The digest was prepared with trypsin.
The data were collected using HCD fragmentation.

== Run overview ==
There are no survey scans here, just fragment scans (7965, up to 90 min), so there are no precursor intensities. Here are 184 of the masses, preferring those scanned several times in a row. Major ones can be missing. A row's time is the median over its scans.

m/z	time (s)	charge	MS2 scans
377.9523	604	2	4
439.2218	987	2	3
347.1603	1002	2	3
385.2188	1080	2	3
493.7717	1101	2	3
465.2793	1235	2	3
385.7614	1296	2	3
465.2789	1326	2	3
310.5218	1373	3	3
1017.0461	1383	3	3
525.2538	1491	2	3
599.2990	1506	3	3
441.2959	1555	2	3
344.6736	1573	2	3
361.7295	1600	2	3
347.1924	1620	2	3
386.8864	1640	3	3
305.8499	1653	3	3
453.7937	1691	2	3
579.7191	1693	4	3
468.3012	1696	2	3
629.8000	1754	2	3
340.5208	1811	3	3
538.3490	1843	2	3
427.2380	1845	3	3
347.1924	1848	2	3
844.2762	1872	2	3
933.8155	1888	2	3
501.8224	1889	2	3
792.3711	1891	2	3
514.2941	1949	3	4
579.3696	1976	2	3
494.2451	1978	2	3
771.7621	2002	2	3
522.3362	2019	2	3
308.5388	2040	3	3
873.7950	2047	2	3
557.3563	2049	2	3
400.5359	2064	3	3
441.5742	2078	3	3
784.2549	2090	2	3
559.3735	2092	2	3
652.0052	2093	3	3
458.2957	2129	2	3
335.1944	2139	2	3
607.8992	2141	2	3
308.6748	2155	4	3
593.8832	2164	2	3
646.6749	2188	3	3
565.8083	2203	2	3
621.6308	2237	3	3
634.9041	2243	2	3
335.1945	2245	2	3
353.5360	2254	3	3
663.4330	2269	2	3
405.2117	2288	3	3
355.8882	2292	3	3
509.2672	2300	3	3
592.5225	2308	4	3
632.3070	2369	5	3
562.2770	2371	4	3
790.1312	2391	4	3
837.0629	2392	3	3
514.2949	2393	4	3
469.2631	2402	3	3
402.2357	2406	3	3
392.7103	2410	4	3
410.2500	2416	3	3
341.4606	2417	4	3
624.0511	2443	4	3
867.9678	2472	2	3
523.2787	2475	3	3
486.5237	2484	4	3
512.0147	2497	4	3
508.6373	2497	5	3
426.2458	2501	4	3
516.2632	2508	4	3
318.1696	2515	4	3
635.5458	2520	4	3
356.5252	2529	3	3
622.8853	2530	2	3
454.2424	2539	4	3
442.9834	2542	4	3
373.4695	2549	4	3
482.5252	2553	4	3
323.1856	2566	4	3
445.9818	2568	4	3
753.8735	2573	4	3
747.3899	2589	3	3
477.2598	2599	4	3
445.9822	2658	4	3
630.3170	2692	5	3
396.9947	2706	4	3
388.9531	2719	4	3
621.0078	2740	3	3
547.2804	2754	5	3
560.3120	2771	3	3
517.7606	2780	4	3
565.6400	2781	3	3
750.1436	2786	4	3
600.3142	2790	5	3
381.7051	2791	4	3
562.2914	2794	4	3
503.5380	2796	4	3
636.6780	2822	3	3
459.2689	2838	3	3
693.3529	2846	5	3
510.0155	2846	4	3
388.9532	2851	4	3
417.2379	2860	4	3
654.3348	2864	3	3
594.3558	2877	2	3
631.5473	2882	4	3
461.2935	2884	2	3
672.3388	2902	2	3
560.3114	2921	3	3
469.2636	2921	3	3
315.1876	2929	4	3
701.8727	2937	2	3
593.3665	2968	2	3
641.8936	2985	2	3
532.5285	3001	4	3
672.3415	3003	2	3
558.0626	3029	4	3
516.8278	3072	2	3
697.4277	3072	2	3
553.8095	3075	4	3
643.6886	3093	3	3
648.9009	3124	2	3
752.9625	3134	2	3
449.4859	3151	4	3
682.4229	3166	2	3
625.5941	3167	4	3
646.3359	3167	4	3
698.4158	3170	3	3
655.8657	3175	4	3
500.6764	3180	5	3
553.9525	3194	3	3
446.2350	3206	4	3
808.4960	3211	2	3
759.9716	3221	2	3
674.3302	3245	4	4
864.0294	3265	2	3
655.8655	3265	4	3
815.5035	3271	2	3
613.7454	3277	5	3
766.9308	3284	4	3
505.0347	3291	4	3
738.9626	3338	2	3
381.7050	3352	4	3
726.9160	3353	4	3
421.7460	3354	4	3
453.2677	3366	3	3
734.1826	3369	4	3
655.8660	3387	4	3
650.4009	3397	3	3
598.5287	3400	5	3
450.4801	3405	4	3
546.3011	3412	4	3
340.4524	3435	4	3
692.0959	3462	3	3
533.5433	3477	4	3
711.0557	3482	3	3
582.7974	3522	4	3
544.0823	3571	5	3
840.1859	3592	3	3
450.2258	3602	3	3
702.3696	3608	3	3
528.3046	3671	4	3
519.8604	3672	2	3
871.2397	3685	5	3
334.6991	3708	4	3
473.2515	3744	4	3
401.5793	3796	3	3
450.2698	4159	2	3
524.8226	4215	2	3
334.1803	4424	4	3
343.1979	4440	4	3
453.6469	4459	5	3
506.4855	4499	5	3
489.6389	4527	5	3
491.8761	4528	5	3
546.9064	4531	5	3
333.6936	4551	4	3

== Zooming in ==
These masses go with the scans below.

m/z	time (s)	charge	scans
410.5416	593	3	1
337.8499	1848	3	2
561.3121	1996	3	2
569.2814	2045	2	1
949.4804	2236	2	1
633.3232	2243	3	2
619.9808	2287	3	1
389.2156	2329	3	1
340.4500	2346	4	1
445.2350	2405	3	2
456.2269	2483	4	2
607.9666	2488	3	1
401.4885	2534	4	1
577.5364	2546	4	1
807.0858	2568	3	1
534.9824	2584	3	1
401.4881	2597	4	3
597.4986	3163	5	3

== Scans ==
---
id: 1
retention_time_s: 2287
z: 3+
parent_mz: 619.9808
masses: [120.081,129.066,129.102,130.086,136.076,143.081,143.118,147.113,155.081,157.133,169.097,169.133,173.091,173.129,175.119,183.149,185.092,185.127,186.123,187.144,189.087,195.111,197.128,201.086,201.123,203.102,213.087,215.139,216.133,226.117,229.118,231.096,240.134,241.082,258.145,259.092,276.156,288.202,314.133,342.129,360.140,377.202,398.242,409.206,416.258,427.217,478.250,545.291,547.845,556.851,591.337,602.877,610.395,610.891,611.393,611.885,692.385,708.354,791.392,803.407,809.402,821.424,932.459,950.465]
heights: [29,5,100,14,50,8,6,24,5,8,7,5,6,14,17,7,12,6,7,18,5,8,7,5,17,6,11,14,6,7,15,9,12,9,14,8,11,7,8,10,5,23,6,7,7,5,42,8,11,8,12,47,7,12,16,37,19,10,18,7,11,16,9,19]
Best match: TSKVEYTVEETITTEK
Match confidence: 0.99
Not ruled out: none
Peak annotations:
129.102  y1-H2O
130.086  y1-NH3
136.076  immonium Y
147.113  y1
189.087  b2
258.145  y2-H2O
276.156  y2
342.129  internal-EET-H2O
360.140  internal-EET
377.202  y3
398.242  b4-H2O
478.250  y4
545.291  b5
591.337  y5
692.385  y6
708.354  b6
791.392  b7-H2O
803.407  y7-H2O
809.402  b7
821.424  y7
932.459  y8-H2O
950.465  y8

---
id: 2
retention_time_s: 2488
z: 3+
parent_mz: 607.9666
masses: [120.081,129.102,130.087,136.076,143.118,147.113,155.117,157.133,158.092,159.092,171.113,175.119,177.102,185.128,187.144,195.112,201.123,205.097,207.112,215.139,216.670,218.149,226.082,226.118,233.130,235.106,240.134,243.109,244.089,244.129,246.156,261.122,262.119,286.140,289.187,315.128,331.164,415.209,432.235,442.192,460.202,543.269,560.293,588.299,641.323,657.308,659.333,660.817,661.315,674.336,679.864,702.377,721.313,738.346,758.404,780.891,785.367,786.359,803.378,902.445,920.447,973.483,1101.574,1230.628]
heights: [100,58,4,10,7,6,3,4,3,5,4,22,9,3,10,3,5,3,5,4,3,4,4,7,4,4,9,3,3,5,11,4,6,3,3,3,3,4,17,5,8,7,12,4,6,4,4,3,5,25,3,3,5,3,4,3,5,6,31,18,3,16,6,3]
Best match: GGFSDKEKAVENQWAR
Match confidence: 0.99
Not ruled out: none
Peak annotations:
120.081  immonium F
143.118  internal-AV-CO
158.092  y1-NH3
159.092  immonium W
171.113  internal-AV
175.119  y1
177.102  internal-GF-CO
205.097  internal-GF
207.112  internal-FS-CO
235.106  internal-FS
243.109  internal-NQ
244.129  internal-DK
246.156  y2
262.119  b3
415.209  y3-NH3
432.235  y3
460.202  internal-SDKE
543.269  y4-NH3
560.293  y4
657.308  y5-NH3
674.336  y5
679.864  y11^2+
721.313  b7
780.891  y13^2+
785.367  y6-H2O
786.359  y6-NH3
803.378  y6
902.445  y7
920.447  b9
973.483  y8
1101.574  y9
1230.628  y10

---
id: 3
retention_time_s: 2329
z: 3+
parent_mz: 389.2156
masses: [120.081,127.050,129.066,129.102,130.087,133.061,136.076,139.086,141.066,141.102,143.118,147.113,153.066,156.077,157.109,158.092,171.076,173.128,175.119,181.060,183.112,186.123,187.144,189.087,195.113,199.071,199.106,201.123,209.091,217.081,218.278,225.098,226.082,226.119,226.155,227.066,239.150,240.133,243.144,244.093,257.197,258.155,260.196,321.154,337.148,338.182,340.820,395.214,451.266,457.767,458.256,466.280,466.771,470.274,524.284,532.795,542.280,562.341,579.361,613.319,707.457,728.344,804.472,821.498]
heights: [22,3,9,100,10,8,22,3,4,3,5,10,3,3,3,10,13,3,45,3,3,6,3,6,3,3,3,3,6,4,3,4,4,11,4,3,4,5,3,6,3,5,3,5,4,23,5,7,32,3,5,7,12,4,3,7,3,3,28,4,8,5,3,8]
Best match: TDQNKKIYR
Match confidence: 0.99
Not ruled out: none
Peak annotations:
136.076  immonium Y
157.109  y1-H2O
158.092  y1-NH3
175.119  y1
189.087  a2
199.071  b2-H2O
217.081  b2
321.154  y2-NH3
338.182  y2
451.266  y3
466.771  y7-NH3^2+
524.284  y8-NH3^2+
532.795  y8^2+
579.361  y4
707.457  y5
804.472  y6-NH3
821.498  y6

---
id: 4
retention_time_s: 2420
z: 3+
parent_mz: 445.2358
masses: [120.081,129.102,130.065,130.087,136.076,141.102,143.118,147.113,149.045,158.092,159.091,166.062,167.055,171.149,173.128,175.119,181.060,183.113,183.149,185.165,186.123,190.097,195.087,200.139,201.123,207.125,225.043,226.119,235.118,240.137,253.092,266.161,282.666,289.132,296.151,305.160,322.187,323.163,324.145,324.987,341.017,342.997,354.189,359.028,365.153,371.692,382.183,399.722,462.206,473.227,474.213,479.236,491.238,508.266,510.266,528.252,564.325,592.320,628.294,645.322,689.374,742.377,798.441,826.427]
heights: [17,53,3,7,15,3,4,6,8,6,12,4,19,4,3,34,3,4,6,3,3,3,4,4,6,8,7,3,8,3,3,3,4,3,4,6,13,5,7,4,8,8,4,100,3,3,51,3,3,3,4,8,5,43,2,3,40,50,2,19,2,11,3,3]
Best match: [-17.0265]-QNRPLPHWFR
Match confidence: 0.99
Not ruled out: none
Peak annotations:
120.081  immonium F
158.092  y1-NH3
159.091  immonium W
175.119  y1
207.125  internal-PH-CO
235.118  internal-PH
296.151  internal-HW-CO
305.160  y2-NH3
322.187  y2
323.163  y4^2+
324.145  internal-HW
354.189  a3
365.153  b3-NH3
371.692  y5^2+
382.183  b3
462.206  b4-NH3
479.236  b4
491.238  y3-NH3
508.266  y3
564.325  a5
592.320  b5
628.294  y4-NH3
645.322  y4
689.374  b6
742.377  y5
798.441  a7
826.427  b7

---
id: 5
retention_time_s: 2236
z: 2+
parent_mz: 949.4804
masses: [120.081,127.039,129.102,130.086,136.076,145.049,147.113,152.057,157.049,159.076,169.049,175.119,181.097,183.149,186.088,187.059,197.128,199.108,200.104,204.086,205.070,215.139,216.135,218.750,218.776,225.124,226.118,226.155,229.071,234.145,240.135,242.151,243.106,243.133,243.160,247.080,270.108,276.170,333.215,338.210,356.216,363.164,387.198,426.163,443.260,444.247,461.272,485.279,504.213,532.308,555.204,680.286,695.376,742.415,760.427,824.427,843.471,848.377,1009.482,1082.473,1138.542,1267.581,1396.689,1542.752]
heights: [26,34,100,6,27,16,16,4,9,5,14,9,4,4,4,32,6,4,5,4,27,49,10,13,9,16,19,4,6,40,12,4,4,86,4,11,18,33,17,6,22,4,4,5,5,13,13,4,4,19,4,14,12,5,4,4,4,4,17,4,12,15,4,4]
Best match: ELIFKEEGQEYAQVSK
Match confidence: 0.99
Not ruled out: none
Peak annotations:
120.081  immonium F
129.102  y1-H2O
130.086  y1-NH3
136.076  immonium Y
147.113  y1
186.088  internal-GQ
200.104  internal-AQ
215.139  a2
216.135  y2-H2O
225.124  b2-H2O
234.145  y2
243.133  b2
276.170  internal-FK
333.215  y3
338.210  b3-H2O
356.216  b3
363.164  internal-YAQ
443.260  y4-H2O
444.247  y4-NH3
461.272  y4
485.279  b4-H2O
532.308  y5
695.376  y6
742.415  b6-H2O
760.427  b6
824.427  y7
1009.482  y9
1138.542  y10
1267.581  y11
1542.752  y13

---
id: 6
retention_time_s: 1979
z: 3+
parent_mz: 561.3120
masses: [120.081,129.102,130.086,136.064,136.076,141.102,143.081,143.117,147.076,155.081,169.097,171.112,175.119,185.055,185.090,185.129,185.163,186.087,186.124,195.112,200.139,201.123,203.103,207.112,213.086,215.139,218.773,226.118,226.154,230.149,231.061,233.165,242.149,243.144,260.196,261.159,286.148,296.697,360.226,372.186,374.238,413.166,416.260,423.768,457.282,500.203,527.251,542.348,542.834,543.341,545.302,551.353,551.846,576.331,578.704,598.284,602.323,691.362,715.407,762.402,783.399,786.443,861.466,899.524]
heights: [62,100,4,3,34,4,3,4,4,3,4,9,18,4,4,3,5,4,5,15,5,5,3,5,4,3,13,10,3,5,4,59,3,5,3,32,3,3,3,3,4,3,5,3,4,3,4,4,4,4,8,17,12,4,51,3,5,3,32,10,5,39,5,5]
Best match: [-17.0265]-QATKDAGKIAGLEIQR
Match confidence: 0.99
Not ruled out: none
Peak annotations:
155.081  a2
175.119  y1
286.148  y2-NH3
416.260  y3
527.251  b5
542.834  y10^2+
543.341  y10^2+ 13C
545.302  y4
598.284  b6
715.407  y6
783.399  b8
786.443  y7
899.524  y8

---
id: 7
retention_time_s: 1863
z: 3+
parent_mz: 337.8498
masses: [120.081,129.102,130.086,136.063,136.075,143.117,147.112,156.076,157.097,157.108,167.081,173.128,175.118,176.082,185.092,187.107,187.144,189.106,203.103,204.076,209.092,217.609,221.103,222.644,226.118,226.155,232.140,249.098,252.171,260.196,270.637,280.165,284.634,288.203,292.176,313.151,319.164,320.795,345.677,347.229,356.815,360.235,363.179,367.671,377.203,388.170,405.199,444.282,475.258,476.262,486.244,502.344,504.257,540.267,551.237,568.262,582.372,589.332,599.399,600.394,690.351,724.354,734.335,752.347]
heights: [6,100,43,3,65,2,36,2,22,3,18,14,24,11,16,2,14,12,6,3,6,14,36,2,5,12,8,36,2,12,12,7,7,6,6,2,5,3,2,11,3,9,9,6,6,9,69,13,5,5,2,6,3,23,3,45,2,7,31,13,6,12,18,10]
Best match: [-17.0265]-QHRYPSLK
Match confidence: 0.99
Not ruled out: none
Peak annotations:
129.102  y1-H2O
130.086  y1-NH3
136.075  immonium Y
147.112  y1
157.097  internal-PS-CO
167.081  internal-PS-H2O
185.092  internal-PS
203.103  b3^2+
221.103  a2
222.644  y4^2+
249.098  b2
260.196  y2
284.634  b4^2+
347.229  y3
367.671  b6-H2O^2+
377.203  a3
388.170  b3-NH3
405.199  b3
444.282  y4
504.257  internal-RYPS
540.267  a4
551.237  b4-NH3
568.262  b4
589.332  y5-H2O
724.354  a6
734.335  b6-H2O
752.347  b6

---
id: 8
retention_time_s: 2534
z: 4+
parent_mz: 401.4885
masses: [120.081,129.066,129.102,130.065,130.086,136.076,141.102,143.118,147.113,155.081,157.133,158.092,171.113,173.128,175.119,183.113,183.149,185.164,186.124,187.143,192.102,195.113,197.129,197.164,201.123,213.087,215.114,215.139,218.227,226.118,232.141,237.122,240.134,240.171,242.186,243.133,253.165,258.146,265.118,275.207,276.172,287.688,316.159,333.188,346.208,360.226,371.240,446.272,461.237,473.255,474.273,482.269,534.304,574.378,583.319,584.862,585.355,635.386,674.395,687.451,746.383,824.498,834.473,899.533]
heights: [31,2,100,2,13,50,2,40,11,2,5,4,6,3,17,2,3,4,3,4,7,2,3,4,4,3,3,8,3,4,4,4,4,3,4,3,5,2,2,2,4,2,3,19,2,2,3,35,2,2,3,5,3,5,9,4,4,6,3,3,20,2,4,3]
Best match: GLYTLRPDLKITGR
Match confidence: 0.99
Not ruled out: none
Peak annotations:
136.076  immonium Y
143.118  a2
158.092  y1-NH3
171.113  b2
175.119  y1
215.114  y2-NH3
232.141  y2
287.688  y5^2+
316.159  y3-NH3
333.188  y3
371.240  internal-TLR
446.272  y4
482.269  internal-LRPD
534.304  internal-YTLR
584.862  y10^2+
635.386  y11^2+
687.451  y6
899.533  y8

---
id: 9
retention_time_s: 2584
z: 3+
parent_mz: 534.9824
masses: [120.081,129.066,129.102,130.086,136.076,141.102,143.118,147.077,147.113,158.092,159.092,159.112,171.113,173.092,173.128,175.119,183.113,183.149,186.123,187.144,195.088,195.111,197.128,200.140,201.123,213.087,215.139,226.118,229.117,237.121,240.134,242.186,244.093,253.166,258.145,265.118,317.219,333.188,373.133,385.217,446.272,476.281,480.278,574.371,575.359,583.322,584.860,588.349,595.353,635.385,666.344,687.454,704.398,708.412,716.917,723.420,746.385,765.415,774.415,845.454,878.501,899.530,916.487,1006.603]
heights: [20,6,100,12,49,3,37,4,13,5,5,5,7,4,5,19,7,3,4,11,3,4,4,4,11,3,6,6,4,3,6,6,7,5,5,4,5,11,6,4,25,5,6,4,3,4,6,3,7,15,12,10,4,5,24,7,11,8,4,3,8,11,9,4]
The same neutral mass as scan 8, in a different charge state. The peaks in common include that scan's b2, y1, y3, y4, y6, y8, y10^2+ and y11^2+.
Best match: GLYTLRPDLKITGR
Match confidence: 0.99
Not ruled out: none
Peak annotations:
136.076  immonium Y
143.118  a2
158.092  y1-NH3
171.113  b2
175.119  y1
333.188  y3
446.272  y4
574.371  y5
584.860  y10^2+
635.385  y11^2+
687.454  y6
716.917  y12^2+
899.530  y8
916.487  b8
Probably co-isolated: LDQELKLVGEYGLK, charge 3, m/z 535.63; its peaks: y1 147.113, b2 229.117, y3 317.219, y4 480.278, y6 666.344, y7 765.415, y8 878.501

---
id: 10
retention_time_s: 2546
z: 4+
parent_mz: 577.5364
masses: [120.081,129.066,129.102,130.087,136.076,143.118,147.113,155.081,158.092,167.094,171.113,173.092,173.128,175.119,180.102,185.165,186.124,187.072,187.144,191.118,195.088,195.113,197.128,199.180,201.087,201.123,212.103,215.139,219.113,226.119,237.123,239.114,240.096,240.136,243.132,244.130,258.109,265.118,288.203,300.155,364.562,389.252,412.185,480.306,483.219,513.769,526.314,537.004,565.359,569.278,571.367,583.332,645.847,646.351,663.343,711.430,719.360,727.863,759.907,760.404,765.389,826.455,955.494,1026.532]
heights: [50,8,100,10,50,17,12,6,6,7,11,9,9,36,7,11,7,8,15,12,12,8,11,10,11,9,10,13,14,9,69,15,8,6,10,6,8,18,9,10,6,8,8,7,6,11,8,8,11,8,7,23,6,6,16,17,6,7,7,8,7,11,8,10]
Best match: TYFAEQLEGLEAEDKGHTIR
Match confidence: 0.99
Not ruled out: none
Peak annotations:
120.081  immonium F
136.076  immonium Y
143.118  internal-GL-CO
158.092  y1-NH3
167.094  internal-GH-CO
171.113  internal-GL
173.092  internal-AE-CO
175.119  y1
186.124  y3-H2O^2+
187.072  internal-EG
187.144  internal-TI-CO
191.118  internal-FA-CO
195.088  internal-GH
195.113  y5^3+
197.128  internal-TI-H2O
201.087  internal-AE
215.139  internal-TI
219.113  internal-FA
237.123  a2
239.114  internal-HT
240.096  internal-EQ-H2O
243.132  internal-LE
244.130  internal-DK
258.109  internal-EQ
265.118  b2
288.203  y2
300.155  internal-LEG
389.252  y3
412.185  b3
483.219  b4
513.769  y9^2+
526.314  y4
569.278  y10-H2O^2+
583.332  y5
663.343  y12^2+
711.430  y6
719.360  y13-NH3^2+
727.863  y13^2+
826.455  y7
955.494  y8
1026.532  y9

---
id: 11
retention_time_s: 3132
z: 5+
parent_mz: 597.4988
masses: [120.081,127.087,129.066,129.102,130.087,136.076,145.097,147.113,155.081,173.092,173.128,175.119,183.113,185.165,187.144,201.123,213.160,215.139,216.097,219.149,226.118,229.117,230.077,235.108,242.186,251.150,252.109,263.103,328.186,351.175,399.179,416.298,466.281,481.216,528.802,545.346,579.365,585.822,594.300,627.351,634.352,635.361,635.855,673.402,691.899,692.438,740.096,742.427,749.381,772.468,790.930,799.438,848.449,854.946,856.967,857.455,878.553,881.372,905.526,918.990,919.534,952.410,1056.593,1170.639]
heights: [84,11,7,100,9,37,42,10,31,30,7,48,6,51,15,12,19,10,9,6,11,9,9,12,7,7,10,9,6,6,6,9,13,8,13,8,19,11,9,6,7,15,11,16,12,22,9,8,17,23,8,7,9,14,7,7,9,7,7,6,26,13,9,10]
Best match: ATAGNTHLGGEDFDNTLVNHFVQEIKR
Match confidence: 0.99
Not ruled out: none
Peak annotations:
120.081  immonium F
129.066  internal-AG
145.097  a2
155.081  b2-H2O
173.092  b2
175.119  y1
185.165  internal-LV-CO
187.144  internal-TL-CO
213.160  internal-LV
215.139  internal-TL
216.097  internal-NT
226.118  b3-H2O
230.077  internal-DN
235.108  internal-DF-CO
242.186  internal-IK
251.150  internal-HL
252.109  internal-NH
263.103  internal-DF
351.175  internal-VNH
399.179  internal-NHF
416.298  y3
528.802  y8^2+
545.346  y4
585.822  y9^2+
635.361  y10^2+
673.402  y5
691.899  y11^2+
742.427  y12^2+
772.468  y6
790.930  y13-NH3^2+
799.438  y13^2+
848.449  y14-NH3^2+
856.967  y14^2+
919.534  y7
1056.593  y8
1170.639  y9

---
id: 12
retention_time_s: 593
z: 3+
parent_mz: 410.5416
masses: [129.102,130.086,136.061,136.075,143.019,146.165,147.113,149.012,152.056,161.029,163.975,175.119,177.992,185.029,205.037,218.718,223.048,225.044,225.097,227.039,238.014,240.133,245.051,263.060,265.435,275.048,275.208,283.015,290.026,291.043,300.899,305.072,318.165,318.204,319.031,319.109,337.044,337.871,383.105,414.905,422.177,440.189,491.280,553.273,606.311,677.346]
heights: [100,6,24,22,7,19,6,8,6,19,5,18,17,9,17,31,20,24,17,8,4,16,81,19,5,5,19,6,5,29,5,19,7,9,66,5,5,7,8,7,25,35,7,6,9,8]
Best match: HSGTGIADSEKK
Match confidence: 0.99
Not ruled out: none
Peak annotations:
129.102  y1-H2O
130.086  y1-NH3
147.113  y1
225.097  b2
275.208  y2
422.177  b5-H2O
440.189  b5
491.280  y4
553.273  b6
606.311  y5
677.346  y6

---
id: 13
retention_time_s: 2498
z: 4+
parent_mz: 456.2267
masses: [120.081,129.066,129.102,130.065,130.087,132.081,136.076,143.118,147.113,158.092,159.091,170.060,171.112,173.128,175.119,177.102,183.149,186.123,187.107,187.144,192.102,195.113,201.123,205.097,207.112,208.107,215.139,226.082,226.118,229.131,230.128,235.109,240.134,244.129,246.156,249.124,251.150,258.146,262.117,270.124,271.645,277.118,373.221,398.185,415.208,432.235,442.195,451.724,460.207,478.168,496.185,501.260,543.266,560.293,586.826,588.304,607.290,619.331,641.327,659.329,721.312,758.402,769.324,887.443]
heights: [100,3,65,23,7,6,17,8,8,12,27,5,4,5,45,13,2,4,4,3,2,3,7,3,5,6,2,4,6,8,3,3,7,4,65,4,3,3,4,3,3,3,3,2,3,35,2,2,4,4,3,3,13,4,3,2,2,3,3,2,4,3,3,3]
The same neutral mass as scan 2, in a different charge state and at about the same time. Recurring here: that scan's b3, b7, y1, y2, y3 and y4.
Best match: GGFSDKEKAVENQWAR
Match confidence: 0.90
Not ruled out: none
Peak annotations:
120.081  immonium F
143.118  internal-AV-CO
158.092  y1-NH3
159.091  immonium W
171.112  internal-AV
175.119  y1
177.102  internal-GF-CO
205.097  internal-GF
207.112  internal-FS-CO
208.107  y3-NH3^2+
229.131  y2-NH3
235.109  internal-FS
240.134  internal-KE-H2O
244.129  internal-DK
246.156  y2
258.146  internal-KE
262.117  b3
415.208  y3-NH3
432.235  y3
451.724  y7^2+
501.260  b10-H2O^2+
543.266  y4-NH3
560.293  y4
721.312  b7

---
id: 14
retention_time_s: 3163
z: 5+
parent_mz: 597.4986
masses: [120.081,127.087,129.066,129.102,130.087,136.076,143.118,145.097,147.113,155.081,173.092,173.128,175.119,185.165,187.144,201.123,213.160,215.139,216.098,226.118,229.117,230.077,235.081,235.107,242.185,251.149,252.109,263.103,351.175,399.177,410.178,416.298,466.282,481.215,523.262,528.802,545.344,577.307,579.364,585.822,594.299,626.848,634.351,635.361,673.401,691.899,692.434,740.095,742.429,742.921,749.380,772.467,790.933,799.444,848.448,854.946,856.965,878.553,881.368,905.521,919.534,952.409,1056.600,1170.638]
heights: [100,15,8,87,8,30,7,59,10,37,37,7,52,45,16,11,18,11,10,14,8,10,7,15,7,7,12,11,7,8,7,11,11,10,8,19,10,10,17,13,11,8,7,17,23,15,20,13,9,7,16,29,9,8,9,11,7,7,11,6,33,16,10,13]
Same precursor as scan 11. Recurring here: that scan's y8^2+, y9, y9^2+, y10^2+, y11^2+, y12^2+, y13^2+ and y14^2+.
Best match: ATAGNTHLGGEDFDNTLVNHFVQEIKR
Match confidence: 0.99
Not ruled out: none
Peak annotations:
120.081  immonium F
129.066  internal-AG
145.097  a2
155.081  b2-H2O
173.092  b2
175.119  y1
185.165  internal-LV-CO
187.144  internal-TL-CO
213.160  internal-LV
215.139  internal-TL
216.098  internal-NT
226.118  b3-H2O
230.077  internal-DN
235.107  internal-DF-CO
242.185  internal-IK
251.149  internal-HL
252.109  internal-NH
263.103  internal-DF
351.175  internal-VNH
399.177  internal-NHF
410.178  internal-GNTH
416.298  y3
528.802  y8^2+
545.344  y4
577.307  y9-NH3^2+
585.822  y9^2+
626.848  y10-NH3^2+
635.361  y10^2+
673.401  y5
691.899  y11^2+
742.429  y12^2+
772.467  y6
790.933  y13-NH3^2+
799.444  y13^2+
848.448  y14-NH3^2+
856.965  y14^2+
919.534  y7
1056.600  y8
1170.638  y9

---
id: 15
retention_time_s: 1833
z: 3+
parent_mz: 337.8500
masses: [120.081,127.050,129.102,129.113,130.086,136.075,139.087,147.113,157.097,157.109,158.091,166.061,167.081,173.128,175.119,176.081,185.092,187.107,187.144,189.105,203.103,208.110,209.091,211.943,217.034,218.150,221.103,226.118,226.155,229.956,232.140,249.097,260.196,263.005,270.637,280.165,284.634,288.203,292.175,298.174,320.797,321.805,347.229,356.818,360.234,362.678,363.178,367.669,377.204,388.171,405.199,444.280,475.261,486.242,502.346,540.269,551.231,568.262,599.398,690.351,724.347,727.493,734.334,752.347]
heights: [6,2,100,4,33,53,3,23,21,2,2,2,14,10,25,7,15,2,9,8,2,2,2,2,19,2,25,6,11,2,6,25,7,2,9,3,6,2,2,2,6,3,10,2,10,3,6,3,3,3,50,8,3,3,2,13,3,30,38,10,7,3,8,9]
Same precursor as scan 7. The peaks in common include that scan's b3^2+, b4, b4^2+, b6, y1, y2, y3 and y4.
Best match: [-17.0265]-QHRYPSLK
Match confidence: 0.99
Not ruled out: none
Peak annotations:
129.102  y1-H2O
129.113  immonium R
130.086  y1-NH3
136.075  immonium Y
147.113  y1
157.097  internal-PS-CO
167.081  internal-PS-H2O
185.092  internal-PS
203.103  b3^2+
221.103  a2
249.097  b2
260.196  y2
280.165  internal-PSL-H2O
284.634  b4^2+
298.174  internal-PSL
347.229  y3
367.669  b6-H2O^2+
377.204  a3
388.171  b3-NH3
405.199  b3
444.280  y4
540.269  a4
551.231  b4-NH3
568.262  b4
724.347  a6
734.334  b6-H2O
752.347  b6

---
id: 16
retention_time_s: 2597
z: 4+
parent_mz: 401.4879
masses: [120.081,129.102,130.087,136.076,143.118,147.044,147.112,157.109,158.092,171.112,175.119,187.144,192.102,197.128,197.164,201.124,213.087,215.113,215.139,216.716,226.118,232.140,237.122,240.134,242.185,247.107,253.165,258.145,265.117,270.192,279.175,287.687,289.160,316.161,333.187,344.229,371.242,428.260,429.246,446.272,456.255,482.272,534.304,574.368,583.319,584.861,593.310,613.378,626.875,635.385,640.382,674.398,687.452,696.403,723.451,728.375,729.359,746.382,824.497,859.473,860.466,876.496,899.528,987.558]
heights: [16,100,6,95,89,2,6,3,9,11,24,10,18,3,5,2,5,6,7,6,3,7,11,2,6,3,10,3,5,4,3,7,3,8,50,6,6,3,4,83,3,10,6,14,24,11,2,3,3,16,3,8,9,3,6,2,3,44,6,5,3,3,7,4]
The same precursor as scan 8. The peaks in common include that scan's y2, y3, y4, y5^2+, y6, y8, y10^2+ and y11^2+.
Best match: GLYTLRPDLKITGR
Match confidence: 0.99
Not ruled out: none
Peak annotations:
136.076  immonium Y
143.118  a2
157.109  y1-H2O
158.092  y1-NH3
171.112  b2
175.119  y1
187.144  internal-TL-CO
197.128  internal-TL-H2O
213.087  internal-PD
215.113  y2-NH3
215.139  internal-TL
232.140  y2
237.122  internal-YT-CO
242.185  internal-LK
247.107  internal-YT-H2O
265.117  internal-YT
270.192  internal-LR
279.175  y5-NH3^2+
287.687  y5^2+
333.187  y3
344.229  y6^2+
371.242  internal-TLR
428.260  y4-H2O
429.246  y4-NH3
446.272  y4
482.272  internal-LRPD
534.304  internal-YTLR
574.368  y5
584.861  y10^2+
626.875  b11-H2O^2+
635.385  y11^2+
687.452  y6
899.528  y8

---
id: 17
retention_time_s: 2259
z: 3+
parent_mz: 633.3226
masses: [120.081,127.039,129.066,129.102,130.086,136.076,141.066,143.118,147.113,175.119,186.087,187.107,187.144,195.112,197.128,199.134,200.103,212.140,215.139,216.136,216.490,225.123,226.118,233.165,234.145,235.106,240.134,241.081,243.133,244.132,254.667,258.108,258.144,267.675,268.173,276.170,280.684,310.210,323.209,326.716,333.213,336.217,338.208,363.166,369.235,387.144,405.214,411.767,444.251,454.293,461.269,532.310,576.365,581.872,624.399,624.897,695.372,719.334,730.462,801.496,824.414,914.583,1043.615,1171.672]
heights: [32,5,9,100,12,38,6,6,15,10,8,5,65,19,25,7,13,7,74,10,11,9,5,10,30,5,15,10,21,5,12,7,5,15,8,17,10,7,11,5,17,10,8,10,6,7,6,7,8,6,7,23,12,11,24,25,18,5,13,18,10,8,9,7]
Same neutral mass as scan 5, in a different charge state and at about the same time. Shared peaks include scan 5's b2, y1, y2, y3, y4, y5, y6 and y7.
Best match: ELIFKEEGQEYAQVSK
Match confidence: 0.99
Not ruled out: none
Peak annotations:
120.081  immonium F
129.102  y1-H2O
130.086  y1-NH3
136.076  immonium Y
147.113  y1
215.139  a2
216.136  y2-H2O
225.123  b2-H2O
234.145  y2
243.133  b2
258.144  y5-NH3^2+
333.213  y3
338.208  b3-H2O
363.166  internal-YAQ
405.214  internal-FKE
461.269  y4
532.310  y5
695.372  y6
824.414  y7

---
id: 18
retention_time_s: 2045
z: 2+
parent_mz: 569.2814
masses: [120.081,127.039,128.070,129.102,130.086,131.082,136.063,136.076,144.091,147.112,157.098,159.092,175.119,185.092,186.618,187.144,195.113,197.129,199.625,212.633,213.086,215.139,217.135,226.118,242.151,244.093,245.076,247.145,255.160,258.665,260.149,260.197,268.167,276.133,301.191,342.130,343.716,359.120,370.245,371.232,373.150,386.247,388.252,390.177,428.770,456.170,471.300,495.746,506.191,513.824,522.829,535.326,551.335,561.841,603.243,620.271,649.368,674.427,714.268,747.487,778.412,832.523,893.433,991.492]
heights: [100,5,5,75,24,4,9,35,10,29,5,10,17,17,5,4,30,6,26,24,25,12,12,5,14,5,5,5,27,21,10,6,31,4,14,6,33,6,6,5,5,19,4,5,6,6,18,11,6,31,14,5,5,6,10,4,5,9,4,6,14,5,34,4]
Best match: FPDENFQLK
Match confidence: 0.99
Not ruled out: none
Peak annotations:
120.081  immonium F
129.102  y1-H2O
130.086  y1-NH3
147.112  y1
217.135  a2
260.197  y2
268.167  y4^2+
342.130  internal-PDE
359.120  internal-DEN
370.245  y3-H2O
371.232  y3-NH3
388.252  y3
390.177  internal-NFQ
456.170  internal-PDEN
495.746  y8^2+
506.191  internal-DENF
535.326  y4
603.243  b5
649.368  y5
778.412  y6
893.433  y7

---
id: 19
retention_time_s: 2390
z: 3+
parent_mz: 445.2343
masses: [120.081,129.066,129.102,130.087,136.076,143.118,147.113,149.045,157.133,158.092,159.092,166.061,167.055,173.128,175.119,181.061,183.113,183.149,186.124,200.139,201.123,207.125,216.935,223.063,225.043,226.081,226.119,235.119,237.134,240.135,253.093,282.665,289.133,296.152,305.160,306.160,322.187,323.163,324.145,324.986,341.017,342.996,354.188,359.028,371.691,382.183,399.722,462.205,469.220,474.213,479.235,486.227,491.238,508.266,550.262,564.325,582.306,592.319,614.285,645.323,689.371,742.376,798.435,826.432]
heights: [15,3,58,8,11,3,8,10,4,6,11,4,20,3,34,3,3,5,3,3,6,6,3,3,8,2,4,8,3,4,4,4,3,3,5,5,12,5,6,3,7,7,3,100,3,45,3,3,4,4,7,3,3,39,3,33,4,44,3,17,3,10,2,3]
Same precursor as scan 4. The peaks in common include that scan's b7, y1, y2, y3, y4, y4^2+, y5 and y5^2+.
Best match: [-17.0265]-QNRPLPHWFR
Match confidence: 0.99
Not ruled out: none
Peak annotations:
120.081  immonium F
158.092  y1-NH3
159.092  immonium W
175.119  y1
207.125  internal-PH-CO
226.081  b2
235.119  internal-PH
296.152  internal-HW-CO
305.160  y2-NH3
322.187  y2
323.163  y4^2+
324.145  internal-HW
354.188  a3
371.691  y5^2+
382.183  b3
462.205  b4-NH3
479.235  b4
491.238  y3-NH3
508.266  y3
564.325  a5
592.319  b5
645.323  y4
689.371  b6
742.376  y5
798.435  a7
826.432  b7

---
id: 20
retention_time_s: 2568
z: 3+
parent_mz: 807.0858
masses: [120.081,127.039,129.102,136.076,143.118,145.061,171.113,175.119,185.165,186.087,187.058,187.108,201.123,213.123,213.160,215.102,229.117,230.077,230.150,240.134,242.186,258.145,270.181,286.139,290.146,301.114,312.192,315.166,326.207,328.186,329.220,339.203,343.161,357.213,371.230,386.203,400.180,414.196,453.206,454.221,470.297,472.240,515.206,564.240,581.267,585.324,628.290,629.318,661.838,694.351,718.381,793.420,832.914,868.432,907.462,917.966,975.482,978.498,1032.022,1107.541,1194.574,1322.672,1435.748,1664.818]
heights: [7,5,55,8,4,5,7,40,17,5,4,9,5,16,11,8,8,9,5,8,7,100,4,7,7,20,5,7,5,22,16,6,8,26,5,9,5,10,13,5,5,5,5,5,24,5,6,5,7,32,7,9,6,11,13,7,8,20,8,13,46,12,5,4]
Best match: SGLVLDVAGGDLKSEANVIQYDR
Match confidence: 0.99
Not ruled out: none
Peak annotations:
136.076  immonium Y
143.118  internal-GL-CO
145.061  b2
171.113  internal-GL
175.119  y1
185.165  internal-LV-CO
186.087  internal-AN
187.108  internal-DV-CO
201.123  internal-LD-CO
213.160  internal-LV
215.102  internal-DV
229.117  internal-LD
230.077  internal-GGD
230.150  a3
240.134  b3-H2O
242.186  internal-LK
258.145  b3
270.181  internal-GLV
286.139  internal-DVA
290.146  y2
301.114  internal-AGGD
328.186  internal-VLD
329.220  a4
339.203  b4-H2O
343.161  internal-DVAG
357.213  b4
414.196  internal-EANV
453.206  y3
470.297  b5
564.240  y4-NH3
581.267  y4
585.324  b6
661.838  y11^2+
694.351  y5
718.381  y12^2+
793.420  y6
832.914  y15^2+
868.432  y16^2+
907.462  y7
917.966  y17^2+
975.482  y18^2+
978.498  y8
1032.022  y19^2+
1107.541  y9
1194.574  y10
1322.672  y11
1435.748  y12
1664.818  y15

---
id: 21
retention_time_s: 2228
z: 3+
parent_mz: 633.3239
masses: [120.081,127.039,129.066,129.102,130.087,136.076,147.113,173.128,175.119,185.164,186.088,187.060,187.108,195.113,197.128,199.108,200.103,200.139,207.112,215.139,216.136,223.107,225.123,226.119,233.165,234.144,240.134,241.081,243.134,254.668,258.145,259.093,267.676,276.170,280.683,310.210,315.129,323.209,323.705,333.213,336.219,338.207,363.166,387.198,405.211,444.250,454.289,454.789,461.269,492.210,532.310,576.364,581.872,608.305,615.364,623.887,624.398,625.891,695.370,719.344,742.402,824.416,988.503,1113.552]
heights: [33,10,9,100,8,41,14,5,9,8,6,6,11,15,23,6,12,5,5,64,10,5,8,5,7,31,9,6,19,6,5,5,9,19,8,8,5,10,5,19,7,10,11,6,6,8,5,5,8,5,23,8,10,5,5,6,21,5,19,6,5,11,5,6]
Same neutral mass as scan 5, at another charge and at about the same time. The peaks in common include that scan's b2, y1, y2, y3, y4, y5, y6 and y7.
Best match: ELIFKEEGQEYAQVSK
Match confidence: 0.99
Not ruled out: none
Peak annotations:
120.081  immonium F
129.102  y1-H2O
130.087  y1-NH3
136.076  immonium Y
147.113  y1
186.088  internal-GQ
187.108  internal-VS
200.103  internal-AQ
215.139  a2
216.136  y2-H2O
225.123  b2-H2O
234.144  y2
241.081  internal-EE-H2O
243.134  b2
258.145  y5-NH3^2+
259.093  internal-EE
276.170  internal-FK
315.129  internal-EGQ
333.213  y3
338.207  b3-H2O
363.166  internal-YAQ
405.211  internal-FKE
461.269  y4
492.210  internal-QEYA
532.310  y5
695.370  y6
719.344  b12^2+
824.416  y7

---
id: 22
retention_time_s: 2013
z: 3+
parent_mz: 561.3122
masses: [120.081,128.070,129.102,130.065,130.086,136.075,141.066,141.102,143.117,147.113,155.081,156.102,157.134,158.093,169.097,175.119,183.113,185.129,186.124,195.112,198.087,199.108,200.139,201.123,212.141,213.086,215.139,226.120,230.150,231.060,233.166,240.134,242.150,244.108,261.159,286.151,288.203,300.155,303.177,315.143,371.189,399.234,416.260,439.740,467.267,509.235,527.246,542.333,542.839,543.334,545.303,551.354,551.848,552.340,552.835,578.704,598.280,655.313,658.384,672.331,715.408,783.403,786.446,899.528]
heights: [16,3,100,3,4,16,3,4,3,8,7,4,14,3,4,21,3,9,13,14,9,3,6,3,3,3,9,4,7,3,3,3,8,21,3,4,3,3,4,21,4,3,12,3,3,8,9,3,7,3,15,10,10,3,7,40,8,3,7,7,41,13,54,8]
Same precursor as scan 6. Shared peaks include scan 6's b6, b8, y1, y3, y4, y6, y7 and y8.
Best match: [-17.0265]-QATKDAGKIAGLEIQR
Match confidence: 0.99
Not ruled out: none
Peak annotations:
155.081  a2
158.093  y1-NH3
175.119  y1
242.150  internal-IAG
286.151  y2-NH3
300.155  internal-GLE
303.177  y2
371.189  internal-EIQ
399.234  y3-NH3
416.260  y3
439.740  b9-H2O^2+
509.235  b5-H2O
527.246  b5
545.303  y4
598.280  b6
658.384  y5
715.408  y6
783.403  b8
786.446  y7
899.528  y8

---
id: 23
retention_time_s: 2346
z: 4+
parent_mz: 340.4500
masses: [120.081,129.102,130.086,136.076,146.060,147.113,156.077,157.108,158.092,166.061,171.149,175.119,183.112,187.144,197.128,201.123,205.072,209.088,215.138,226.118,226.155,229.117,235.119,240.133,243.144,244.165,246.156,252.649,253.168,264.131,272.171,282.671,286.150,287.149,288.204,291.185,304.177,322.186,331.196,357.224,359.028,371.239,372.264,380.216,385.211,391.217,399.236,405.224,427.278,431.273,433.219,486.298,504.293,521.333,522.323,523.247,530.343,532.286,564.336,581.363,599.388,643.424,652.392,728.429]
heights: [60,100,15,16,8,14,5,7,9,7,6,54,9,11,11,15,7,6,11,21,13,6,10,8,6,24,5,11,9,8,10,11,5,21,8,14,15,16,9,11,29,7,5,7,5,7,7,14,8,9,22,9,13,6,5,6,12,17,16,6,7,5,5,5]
Best match: FREVVELNKPK
Match confidence: 0.99
Not ruled out: none
Peak annotations:
120.081  immonium F
129.102  y1-H2O
130.086  y1-NH3
147.113  y1
226.155  y2-H2O
244.165  y2
287.149  b2-NH3
304.177  b2
372.264  y3
405.224  a3
433.219  b3
486.298  y4
504.293  a4
532.286  b4
599.388  y5
728.429  y6

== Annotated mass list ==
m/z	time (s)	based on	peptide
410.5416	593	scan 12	HSGTGIADSEKK
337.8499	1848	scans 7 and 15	[-17.0265]-QHRYPSLK
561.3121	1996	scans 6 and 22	[-17.0265]-QATKDAGKIAGLEIQR
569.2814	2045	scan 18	FPDENFQLK
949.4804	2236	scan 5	ELIFKEEGQEYAQVSK
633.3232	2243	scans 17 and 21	ELIFKEEGQEYAQVSK
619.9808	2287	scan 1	TSKVEYTVEETITTEK
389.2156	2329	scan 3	TDQNKKIYR
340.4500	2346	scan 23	FREVVELNKPK
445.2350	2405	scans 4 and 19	[-17.0265]-QNRPLPHWFR
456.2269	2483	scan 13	GGFSDKEKAVENQWAR
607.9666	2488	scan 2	GGFSDKEKAVENQWAR
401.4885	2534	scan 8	GLYTLRPDLKITGR
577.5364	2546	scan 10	TYFAEQLEGLEAEDKGHTIR
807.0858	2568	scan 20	SGLVLDVAGGDLKSEANVIQYDR
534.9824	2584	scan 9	GLYTLRPDLKITGR
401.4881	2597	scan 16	GLYTLRPDLKITGR
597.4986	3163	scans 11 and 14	ATAGNTHLGGEDFDNTLVNHFVQEIKR